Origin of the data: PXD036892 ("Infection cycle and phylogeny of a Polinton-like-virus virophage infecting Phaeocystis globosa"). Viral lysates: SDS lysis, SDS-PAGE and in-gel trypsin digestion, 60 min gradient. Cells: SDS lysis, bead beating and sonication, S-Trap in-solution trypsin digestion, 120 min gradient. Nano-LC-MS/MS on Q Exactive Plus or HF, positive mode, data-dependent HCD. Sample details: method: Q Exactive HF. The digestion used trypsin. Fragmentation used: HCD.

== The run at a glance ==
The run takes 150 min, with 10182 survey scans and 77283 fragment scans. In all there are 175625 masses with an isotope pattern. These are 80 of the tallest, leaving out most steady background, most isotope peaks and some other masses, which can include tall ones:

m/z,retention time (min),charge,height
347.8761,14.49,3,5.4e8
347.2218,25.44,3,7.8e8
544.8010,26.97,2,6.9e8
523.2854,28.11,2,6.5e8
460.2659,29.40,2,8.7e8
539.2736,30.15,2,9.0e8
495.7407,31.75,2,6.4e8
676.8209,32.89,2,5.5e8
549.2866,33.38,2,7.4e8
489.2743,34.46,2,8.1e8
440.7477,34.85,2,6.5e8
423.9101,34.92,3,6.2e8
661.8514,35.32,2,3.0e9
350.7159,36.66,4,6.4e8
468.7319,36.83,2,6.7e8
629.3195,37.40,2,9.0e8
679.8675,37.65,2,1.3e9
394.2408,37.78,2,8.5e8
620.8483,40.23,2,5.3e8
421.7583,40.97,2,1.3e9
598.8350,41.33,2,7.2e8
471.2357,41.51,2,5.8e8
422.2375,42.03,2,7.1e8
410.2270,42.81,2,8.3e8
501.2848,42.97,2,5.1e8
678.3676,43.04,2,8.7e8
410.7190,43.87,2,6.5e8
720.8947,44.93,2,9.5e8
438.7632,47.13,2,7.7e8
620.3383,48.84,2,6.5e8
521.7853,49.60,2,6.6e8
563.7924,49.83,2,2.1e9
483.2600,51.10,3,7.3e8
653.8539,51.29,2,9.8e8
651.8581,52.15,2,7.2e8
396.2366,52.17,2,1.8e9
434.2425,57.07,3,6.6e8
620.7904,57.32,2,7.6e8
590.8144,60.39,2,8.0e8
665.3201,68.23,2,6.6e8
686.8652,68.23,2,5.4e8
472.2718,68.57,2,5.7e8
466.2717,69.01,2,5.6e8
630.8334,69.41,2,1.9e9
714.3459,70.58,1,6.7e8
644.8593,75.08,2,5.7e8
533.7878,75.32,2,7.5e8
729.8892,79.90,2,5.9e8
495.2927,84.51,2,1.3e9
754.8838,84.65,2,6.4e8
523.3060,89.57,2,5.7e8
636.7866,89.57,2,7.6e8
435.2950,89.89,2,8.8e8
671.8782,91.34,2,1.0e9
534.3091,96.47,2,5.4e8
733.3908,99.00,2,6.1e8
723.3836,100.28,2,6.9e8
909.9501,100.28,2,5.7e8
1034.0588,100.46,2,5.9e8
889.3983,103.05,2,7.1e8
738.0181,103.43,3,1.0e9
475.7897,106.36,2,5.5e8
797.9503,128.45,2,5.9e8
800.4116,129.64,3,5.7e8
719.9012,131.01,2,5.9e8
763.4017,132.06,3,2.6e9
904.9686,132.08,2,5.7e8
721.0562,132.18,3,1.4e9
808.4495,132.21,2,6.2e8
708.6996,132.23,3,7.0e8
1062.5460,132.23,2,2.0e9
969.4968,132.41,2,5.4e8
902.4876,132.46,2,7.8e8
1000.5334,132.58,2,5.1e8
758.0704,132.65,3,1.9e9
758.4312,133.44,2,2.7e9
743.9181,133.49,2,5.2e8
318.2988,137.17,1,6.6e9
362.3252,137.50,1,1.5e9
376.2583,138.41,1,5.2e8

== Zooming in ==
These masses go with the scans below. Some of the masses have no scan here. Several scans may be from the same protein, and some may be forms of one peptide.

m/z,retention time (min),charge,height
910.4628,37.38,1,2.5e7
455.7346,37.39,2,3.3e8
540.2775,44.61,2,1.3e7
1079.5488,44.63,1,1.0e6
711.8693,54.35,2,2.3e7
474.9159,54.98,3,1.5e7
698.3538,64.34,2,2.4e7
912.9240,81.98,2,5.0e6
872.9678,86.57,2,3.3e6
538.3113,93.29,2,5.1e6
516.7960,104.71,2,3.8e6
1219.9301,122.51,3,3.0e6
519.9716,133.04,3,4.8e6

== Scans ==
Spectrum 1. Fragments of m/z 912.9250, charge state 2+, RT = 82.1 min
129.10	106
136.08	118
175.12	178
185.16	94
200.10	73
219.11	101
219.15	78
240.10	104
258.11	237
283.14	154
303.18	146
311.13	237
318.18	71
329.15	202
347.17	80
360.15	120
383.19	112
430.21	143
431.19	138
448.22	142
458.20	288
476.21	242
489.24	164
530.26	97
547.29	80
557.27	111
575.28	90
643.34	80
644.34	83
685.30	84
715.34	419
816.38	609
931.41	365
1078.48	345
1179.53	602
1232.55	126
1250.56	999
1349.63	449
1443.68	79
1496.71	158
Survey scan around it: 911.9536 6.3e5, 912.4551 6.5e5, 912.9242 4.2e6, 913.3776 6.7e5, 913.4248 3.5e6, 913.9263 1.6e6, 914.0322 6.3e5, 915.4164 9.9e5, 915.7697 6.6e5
Peak assignments: no ion series assigned
Candidate peptides: unknown

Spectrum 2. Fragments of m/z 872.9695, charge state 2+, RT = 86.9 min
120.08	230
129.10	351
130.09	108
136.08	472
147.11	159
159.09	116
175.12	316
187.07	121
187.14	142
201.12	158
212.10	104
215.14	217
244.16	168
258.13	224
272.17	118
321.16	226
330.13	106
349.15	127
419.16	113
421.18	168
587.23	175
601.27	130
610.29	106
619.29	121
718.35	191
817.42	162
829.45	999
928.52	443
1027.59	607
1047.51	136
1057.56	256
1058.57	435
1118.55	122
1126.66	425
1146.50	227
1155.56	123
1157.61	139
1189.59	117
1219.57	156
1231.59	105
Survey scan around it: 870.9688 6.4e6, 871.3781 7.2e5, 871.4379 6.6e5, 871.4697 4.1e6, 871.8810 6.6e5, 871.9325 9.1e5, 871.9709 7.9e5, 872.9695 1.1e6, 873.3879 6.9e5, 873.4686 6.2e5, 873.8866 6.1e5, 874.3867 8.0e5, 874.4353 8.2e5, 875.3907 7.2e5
Peak assignments:
175.12 y1 +R
829.45 y8
928.52 y9 +V
1027.59 y10 +V
1126.66 y11 +V
419.16 b4
619.29 b6 +SL
718.35 b7 +V
817.42 b8 +V
601.27 b6-H2O
129.10 a2
201.12 SL internal
Candidate peptides:
- VGM(ox)DSLVVVPISQASAR (90%)

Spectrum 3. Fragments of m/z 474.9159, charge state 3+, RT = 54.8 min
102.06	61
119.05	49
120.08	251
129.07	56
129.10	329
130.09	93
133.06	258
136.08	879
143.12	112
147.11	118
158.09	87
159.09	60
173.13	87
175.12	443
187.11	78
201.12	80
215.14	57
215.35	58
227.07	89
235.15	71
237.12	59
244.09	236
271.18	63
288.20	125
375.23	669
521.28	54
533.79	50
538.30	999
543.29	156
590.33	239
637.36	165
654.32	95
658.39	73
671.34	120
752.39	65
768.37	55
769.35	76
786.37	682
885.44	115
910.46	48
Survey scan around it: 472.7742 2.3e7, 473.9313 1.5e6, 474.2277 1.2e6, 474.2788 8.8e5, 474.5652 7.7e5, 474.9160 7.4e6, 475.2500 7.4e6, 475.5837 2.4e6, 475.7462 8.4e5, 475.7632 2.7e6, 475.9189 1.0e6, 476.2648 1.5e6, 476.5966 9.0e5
Peak assignments:
175.12 y1 +R
288.20 y2 +L
375.23 y3 +S
538.30 y4 +Y
637.36 y5 +V
752.39 y6 +D
910.46 y8 +GT
533.79 y9^2 +R
590.33 y10^2 +L
244.09 b2 +DQ
671.34 b6
786.37 b7 +D
885.44 b8 +V
158.09 y1-NH3
271.18 y2-NH3
227.07 b2-NH3
654.32 b6-NH3
768.37 b7-H2O
173.13 SL-CO internal
201.12 SL internal
136.08 Imm-Y
Candidate peptides:
- DQLRGTDVYSLR (99%)

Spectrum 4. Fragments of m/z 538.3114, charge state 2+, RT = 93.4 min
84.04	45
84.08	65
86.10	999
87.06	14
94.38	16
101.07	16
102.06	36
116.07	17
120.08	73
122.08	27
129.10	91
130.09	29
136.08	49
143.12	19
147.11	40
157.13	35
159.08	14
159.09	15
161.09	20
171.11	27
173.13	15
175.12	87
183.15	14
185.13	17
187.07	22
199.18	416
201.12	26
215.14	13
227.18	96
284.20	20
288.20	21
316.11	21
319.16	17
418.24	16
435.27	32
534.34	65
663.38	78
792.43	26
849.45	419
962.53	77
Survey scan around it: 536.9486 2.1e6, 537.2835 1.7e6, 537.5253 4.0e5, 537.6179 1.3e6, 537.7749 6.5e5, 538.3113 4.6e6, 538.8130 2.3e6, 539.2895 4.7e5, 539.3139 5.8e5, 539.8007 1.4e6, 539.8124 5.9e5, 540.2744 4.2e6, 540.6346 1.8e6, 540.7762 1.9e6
Peak assignments:
175.12 y1 +R
288.20 y2 +L
435.27 y3 +F
534.34 y4 +V
663.38 y5 +E
792.43 y6 +E
849.45 y7 +G
962.53 y8 +L
227.18 b2 +IL
284.20 b3 +G
418.24 y3-NH3
199.18 a2
143.12 LG-CO internal
159.08 GE-CO internal
171.11 LG internal
187.07 GE internal
316.11 GEE internal
84.04 Imm-E-H2O
86.10 Imm-L/I
102.06 Imm-E
120.08 Imm-F
Candidate peptides:
- ILGEEVFLR (99%)

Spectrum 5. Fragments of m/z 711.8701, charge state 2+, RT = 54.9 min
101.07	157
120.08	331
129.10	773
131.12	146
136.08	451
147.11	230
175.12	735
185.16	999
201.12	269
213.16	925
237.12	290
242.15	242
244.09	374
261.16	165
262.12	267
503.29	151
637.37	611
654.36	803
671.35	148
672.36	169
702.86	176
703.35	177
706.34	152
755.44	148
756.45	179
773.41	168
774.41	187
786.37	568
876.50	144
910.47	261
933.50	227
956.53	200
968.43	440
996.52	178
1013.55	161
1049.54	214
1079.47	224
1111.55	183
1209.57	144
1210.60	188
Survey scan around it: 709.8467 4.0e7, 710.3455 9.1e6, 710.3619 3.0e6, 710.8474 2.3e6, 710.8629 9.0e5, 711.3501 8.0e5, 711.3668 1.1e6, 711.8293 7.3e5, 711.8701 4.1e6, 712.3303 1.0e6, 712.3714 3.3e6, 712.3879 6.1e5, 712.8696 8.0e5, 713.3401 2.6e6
Same neutral mass as scan 3, at another charge and at about the same time. Shared peaks include scan 3's b2, b6, b7, y1, y5 and y8.
Peak assignments:
175.12 y1 +R
637.37 y5
910.47 y8 +GTD
654.36 y11^2 +QLR
244.09 b2 +DQ
671.35 b6
786.37 b7 +D
1049.54 y9-NH3
702.86 parent-H2O^2
703.35 parent-NH3^2
101.07 Imm-Q
136.08 Imm-Y
Candidate peptides:
- DQLRGTDVYSLR (99%)

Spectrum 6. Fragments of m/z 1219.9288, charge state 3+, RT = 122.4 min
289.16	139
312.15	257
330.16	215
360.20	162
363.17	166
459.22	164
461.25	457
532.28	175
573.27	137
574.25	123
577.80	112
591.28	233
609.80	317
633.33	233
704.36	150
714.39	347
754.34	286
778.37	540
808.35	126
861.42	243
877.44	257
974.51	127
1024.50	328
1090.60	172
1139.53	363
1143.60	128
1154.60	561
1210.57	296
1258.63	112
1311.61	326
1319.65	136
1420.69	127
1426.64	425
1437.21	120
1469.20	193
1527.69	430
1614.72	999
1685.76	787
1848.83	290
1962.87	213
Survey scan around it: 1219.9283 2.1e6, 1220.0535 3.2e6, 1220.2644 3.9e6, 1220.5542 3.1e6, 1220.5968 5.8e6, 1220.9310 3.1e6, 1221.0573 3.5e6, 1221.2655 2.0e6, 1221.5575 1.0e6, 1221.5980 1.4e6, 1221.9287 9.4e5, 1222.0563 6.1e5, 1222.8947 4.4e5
Peak assignments:
461.25 y4
714.39 y7 +GPV
861.42 y8 +M(ox)
974.51 y9 +I
591.28 b6-H2O
704.36 b7-H2O
Candidate peptides:
- TLSSYGLPVADEKNFILDEETTPM(diox)IM(ox)GPVSAQR (20%)
- TLSSYGLP(ox)VADEKNFILDEETTPM(diox)IMGPVSAQR (10%)

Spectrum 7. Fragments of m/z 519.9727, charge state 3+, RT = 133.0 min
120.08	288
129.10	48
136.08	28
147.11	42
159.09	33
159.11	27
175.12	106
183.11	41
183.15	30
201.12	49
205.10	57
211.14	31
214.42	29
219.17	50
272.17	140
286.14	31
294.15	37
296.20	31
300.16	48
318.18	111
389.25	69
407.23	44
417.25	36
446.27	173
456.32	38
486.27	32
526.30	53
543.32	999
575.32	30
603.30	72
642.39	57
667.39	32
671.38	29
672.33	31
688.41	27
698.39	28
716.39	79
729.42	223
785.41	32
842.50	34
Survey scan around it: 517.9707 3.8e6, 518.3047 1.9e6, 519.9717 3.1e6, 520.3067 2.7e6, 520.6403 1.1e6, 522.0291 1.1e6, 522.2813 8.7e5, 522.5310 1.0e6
Peak assignments: no ion series assigned
Candidate peptides: none found

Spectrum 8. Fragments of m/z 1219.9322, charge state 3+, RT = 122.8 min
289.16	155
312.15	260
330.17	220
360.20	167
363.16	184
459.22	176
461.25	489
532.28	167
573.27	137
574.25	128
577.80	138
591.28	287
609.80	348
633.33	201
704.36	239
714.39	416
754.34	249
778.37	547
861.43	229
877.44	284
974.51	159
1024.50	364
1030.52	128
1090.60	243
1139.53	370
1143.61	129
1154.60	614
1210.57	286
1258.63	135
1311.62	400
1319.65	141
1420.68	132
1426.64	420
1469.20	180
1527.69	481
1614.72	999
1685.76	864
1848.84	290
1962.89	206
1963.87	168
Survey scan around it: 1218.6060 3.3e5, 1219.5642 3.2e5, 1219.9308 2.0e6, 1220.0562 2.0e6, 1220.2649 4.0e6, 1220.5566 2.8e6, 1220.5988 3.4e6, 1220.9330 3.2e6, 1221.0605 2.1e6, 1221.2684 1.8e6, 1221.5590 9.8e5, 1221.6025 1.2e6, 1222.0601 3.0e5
Peak assignments:
461.25 y4
714.39 y7 +GPV
861.43 y8 +M(ox)
974.51 y9 +I
591.28 b6-H2O
704.36 b7-H2O
Candidate peptides:
- TLSSYGLPVADEKNFILDEETTPM(diox)IM(ox)GPVSAQR (25%)
- TLSSYGLP(ox)VADEKNFILDEETTPM(diox)IMGPVSAQR (5%)

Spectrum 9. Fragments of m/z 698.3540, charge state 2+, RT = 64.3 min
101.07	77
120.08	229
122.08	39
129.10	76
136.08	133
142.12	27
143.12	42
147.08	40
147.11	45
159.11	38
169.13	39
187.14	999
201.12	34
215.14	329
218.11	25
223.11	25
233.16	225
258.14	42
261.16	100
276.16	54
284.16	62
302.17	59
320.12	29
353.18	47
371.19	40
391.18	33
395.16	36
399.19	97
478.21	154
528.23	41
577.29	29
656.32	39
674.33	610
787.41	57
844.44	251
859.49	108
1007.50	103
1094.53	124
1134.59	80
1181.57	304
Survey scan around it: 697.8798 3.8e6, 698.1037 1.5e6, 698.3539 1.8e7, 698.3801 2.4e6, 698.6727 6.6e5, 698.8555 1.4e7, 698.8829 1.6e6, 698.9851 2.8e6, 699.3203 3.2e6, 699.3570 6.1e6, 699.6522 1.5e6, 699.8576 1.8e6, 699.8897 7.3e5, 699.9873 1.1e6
Peak assignments: no ion series assigned
Candidate peptides: no reliable match

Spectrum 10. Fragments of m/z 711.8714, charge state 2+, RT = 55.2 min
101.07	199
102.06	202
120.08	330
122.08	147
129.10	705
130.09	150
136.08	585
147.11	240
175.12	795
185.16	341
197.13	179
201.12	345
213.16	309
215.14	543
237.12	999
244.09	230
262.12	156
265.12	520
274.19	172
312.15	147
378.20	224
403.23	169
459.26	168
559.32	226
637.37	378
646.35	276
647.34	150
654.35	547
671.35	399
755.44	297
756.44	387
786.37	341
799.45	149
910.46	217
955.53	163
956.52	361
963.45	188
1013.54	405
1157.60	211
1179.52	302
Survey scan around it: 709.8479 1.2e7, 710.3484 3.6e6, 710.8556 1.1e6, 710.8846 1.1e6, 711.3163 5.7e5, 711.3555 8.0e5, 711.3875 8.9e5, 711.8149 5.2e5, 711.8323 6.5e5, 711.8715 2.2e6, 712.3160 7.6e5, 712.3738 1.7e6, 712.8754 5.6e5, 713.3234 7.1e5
Same neutral mass as scan 3, in a different charge state and at about the same time. Recurring here: scan 3's b2, b6, b7, y1, y5 and y8.
Peak assignments:
175.12 y1 +R
637.37 y5
910.46 y8 +GTD
654.35 y11^2 +QLR
244.09 b2 +DQ
671.35 b6
786.37 b7 +D
101.07 Imm-Q
136.08 Imm-Y
Candidate peptides:
- DQLRGTDVYSLR (99%)

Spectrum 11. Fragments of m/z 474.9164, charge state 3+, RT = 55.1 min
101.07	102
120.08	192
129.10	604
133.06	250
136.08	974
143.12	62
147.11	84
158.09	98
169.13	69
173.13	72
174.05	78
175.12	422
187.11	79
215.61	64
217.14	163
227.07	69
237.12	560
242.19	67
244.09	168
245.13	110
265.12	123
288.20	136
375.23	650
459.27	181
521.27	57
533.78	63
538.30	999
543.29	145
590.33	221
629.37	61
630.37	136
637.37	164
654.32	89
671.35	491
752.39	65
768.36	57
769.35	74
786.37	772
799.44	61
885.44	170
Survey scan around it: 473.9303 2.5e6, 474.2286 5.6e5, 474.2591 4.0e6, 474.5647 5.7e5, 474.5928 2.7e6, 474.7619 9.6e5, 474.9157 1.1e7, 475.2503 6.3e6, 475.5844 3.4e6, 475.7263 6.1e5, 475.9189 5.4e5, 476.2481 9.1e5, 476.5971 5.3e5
The same neutral mass as scan 10, at another charge and at about the same time. The peaks in common include that scan's b2, b6, b7, y1 and y5.
Peak assignments:
175.12 y1 +R
288.20 y2 +L
375.23 y3 +S
538.30 y4 +Y
637.37 y5 +V
752.39 y6 +D
533.78 y9^2 +RGT
590.33 y10^2 +L
244.09 b2 +DQ
671.35 b6
786.37 b7 +D
885.44 b8 +V
158.09 y1-NH3
521.27 y4-NH3
227.07 b2-NH3
654.32 b6-NH3
768.36 b7-H2O
769.35 b7-NH3
101.07 Imm-Q
136.08 Imm-Y
Candidate peptides:
- DQLRGTDVYSLR (99%)

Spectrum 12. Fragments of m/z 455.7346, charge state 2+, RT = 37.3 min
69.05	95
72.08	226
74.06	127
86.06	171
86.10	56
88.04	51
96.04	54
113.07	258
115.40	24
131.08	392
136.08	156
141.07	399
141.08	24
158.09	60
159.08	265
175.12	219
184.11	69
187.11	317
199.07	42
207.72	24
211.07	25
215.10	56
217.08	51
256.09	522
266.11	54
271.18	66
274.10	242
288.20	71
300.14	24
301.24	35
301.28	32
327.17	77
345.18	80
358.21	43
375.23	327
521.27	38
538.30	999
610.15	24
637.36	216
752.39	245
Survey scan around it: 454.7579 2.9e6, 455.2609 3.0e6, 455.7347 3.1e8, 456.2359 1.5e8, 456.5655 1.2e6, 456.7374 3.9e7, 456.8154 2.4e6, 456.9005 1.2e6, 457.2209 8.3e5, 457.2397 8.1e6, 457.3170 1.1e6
Relative to scan 5, this peptide measures about 512.27 Da lighter. Shared peaks include that scan's y1 and y5. Shifted by that mass: that scan's b6 to 159.08 (b2 here), b7 to 274.10 (b3 here).
Peak assignments:
175.12 y1 +R
288.20 y2 +L
375.23 y3 +S
538.30 y4 +Y
637.36 y5 +V
752.39 y6 +D
159.08 b2 +GT
274.10 b3 +D
158.09 y1-NH3
271.18 y2-NH3
358.21 y3-NH3
521.27 y4-NH3
141.07 b2-H2O
256.09 b3-H2O
131.08 a2
187.11 DV-CO internal
199.07 TD-H2O internal
215.10 DV internal
217.08 TD internal
72.08 Imm-V
74.06 Imm-T
86.10 Imm-L/I
88.04 Imm-D
136.08 Imm-Y
Candidate peptides:
- GTDVYSLR (99%)

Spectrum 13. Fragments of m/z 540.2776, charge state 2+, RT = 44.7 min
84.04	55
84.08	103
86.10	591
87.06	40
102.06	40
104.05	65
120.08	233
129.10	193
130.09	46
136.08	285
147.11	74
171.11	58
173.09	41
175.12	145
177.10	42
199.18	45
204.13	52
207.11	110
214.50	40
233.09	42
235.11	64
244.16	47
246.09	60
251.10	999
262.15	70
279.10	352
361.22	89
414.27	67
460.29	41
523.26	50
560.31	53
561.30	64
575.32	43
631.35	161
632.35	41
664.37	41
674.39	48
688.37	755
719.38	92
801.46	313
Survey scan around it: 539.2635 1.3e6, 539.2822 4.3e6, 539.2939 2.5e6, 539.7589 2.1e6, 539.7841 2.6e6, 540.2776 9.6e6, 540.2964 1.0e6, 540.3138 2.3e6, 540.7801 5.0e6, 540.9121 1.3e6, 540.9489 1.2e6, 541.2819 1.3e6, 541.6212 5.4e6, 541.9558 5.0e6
Peak assignments:
175.12 y1 +R
262.15 y2 +S
361.22 y3 +V
460.29 y4 +V
631.35 y6 +GN
688.37 y7 +G
801.46 y8 +L
279.10 b2 +DY
251.10 a2
171.11 LG internal
86.10 Imm-L/I
87.06 Imm-N
136.08 Imm-Y
Candidate peptides:
- DYLGGNVVSR (99%)

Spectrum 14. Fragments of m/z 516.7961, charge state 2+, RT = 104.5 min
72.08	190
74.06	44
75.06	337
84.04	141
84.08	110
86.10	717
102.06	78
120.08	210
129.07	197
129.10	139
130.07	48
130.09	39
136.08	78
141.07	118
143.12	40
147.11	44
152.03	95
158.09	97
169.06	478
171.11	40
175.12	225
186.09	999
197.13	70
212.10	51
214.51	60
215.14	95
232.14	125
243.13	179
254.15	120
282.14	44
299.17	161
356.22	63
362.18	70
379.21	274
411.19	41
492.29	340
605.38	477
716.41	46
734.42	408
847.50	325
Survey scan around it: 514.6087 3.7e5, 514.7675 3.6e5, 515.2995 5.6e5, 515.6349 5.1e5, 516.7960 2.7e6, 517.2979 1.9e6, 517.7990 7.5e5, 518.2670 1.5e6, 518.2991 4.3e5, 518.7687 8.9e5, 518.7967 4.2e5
Peak assignments:
175.12 y1 +R
232.14 y2 +G
379.21 y3 +F
492.29 y4 +L
605.38 y5 +L
734.42 y6 +E
847.50 y7 +L
186.09 b2 +GQ
299.17 b3 +L
362.18 y3-NH3
716.41 y6-H2O
169.06 b2-NH3
282.14 b3-NH3
411.19 b4-NH3
158.09 a2
215.14 LE-CO internal
243.13 LE internal
356.22 LEL internal
84.04 Imm-E-H2O
86.10 Imm-L/I
102.06 Imm-E
120.08 Imm-F
Candidate peptides:
- GQLELLFGR (99%)

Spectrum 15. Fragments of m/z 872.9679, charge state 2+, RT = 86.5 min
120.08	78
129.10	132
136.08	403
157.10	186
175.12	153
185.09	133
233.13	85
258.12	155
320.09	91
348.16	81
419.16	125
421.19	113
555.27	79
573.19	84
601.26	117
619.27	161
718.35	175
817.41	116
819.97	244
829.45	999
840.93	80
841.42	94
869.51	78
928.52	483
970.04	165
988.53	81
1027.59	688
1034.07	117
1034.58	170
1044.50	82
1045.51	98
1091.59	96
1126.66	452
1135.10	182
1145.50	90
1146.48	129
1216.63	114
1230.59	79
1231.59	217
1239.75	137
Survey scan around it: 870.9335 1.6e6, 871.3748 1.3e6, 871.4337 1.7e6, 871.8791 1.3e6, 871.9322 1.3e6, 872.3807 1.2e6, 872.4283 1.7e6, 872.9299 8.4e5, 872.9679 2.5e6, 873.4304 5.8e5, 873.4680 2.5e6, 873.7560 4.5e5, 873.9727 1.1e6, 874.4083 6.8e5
Same precursor as scan 2 and at about the same time. Shared peaks include that scan's b6, b7, b8, y1, y8, y9, y10 and y11.
Peak assignments:
175.12 y1 +R
829.45 y8
928.52 y9 +V
1027.59 y10 +V
1126.66 y11 +V
1239.75 y12 +L
157.10 b2 +VG
419.16 b4 +M(ox)D
619.27 b6 +SL
718.35 b7 +V
817.41 b8 +V
555.27 b6-CH4SO
601.26 b6-H2O
129.10 a2
320.09 GM(ox)D internal
Candidate peptides:
- VGM(ox)DSLVVVPISQASAR (99%)

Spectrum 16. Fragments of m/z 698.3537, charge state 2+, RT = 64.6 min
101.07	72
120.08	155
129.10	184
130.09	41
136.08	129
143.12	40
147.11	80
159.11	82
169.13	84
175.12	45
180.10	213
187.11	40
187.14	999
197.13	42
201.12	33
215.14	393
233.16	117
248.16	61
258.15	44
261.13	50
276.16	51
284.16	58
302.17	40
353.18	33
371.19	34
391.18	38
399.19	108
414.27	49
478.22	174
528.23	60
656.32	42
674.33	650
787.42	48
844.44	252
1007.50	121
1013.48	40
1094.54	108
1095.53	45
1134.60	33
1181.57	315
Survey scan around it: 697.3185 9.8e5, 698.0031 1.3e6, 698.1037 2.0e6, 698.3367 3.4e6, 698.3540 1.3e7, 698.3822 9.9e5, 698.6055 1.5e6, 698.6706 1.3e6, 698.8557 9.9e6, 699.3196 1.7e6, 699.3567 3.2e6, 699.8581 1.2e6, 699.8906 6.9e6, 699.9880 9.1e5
Peak assignments:
147.11 y1 +K
276.16 y2 +E
391.18 y3 +D
674.33 y6 +P(ox)VA
787.42 y7 +L
844.44 y8 +G
1007.50 y9 +Y
1094.54 y10 +S
1181.57 y11 +S
215.14 b2 +TL
302.17 b3 +S
129.10 y1-H2O
130.09 y1-NH3
258.15 y2-H2O
656.32 y6-H2O
197.13 b2-H2O
284.16 b3-H2O
371.19 b4-H2O
187.14 a2
201.12 LS internal
399.19 P(ox)VAD internal
528.23 P(ox)VADE internal
136.08 Imm-Y
Candidate peptides:
- TLSSYGLP(ox)VADEK (40%)

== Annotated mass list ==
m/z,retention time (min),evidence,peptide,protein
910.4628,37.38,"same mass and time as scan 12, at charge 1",GTDVYSLR,Uncharacterized protein (A0A7S0HBH7)
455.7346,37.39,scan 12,GTDVYSLR,Uncharacterized protein (A0A7S0HBH7)
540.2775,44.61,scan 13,DYLGGNVVSR,Protoporphyrinogen oxidase (A0A7S0EFG3)
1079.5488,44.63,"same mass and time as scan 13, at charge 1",DYLGGNVVSR,Protoporphyrinogen oxidase (A0A7S0EFG3)
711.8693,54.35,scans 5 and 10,DQLRGTDVYSLR,Uncharacterized protein (A0A7S0HBH7)
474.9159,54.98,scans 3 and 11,DQLRGTDVYSLR,Uncharacterized protein (A0A7S0HBH7)
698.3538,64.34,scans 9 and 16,TLSSYGLP(ox)VADEK (only a guess),"NAD-dependent epimerase/dehydratase domain-containing protein (A0A7S0EAR5), if the peptide is right"
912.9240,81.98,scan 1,unknown,-
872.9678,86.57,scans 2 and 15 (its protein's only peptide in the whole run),VGM(ox)DSLVVVPISQASAR,RNA helicase (A0A7S0HJ47) (rests on one peptide)
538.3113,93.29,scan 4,ILGEEVFLR,Protoporphyrinogen oxidase (A0A7S0EFG3)
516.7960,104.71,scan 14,GQLELLFGR,Protoporphyrinogen oxidase (A0A7S0EFG3)
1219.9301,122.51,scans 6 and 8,TLSSYGLPVADEKNFILDEETTPM(diox)IM(ox)GPVSAQR (only a guess),"NAD-dependent epimerase/dehydratase domain-containing protein (A0A7S0EAR5), if the peptide is right"
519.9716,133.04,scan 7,unknown,-

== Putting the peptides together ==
- Scans 3, 5, 10, 11 and 12: 2 peptides of Uncharacterized protein (PANT1444_LOCUS2509, A0A7S0HBH7, Phaeocystis antarctica). These scans cover residues 146-157 of its 220 residues.
- Scans 4, 13 and 14: 3 peptides of Protoporphyrinogen oxidase (PANT1444_LOCUS7479, A0A7S0EFG3, Phaeocystis antarctica). These scans cover residues 88-97, 162-170 and 217-225 of its 611 residues.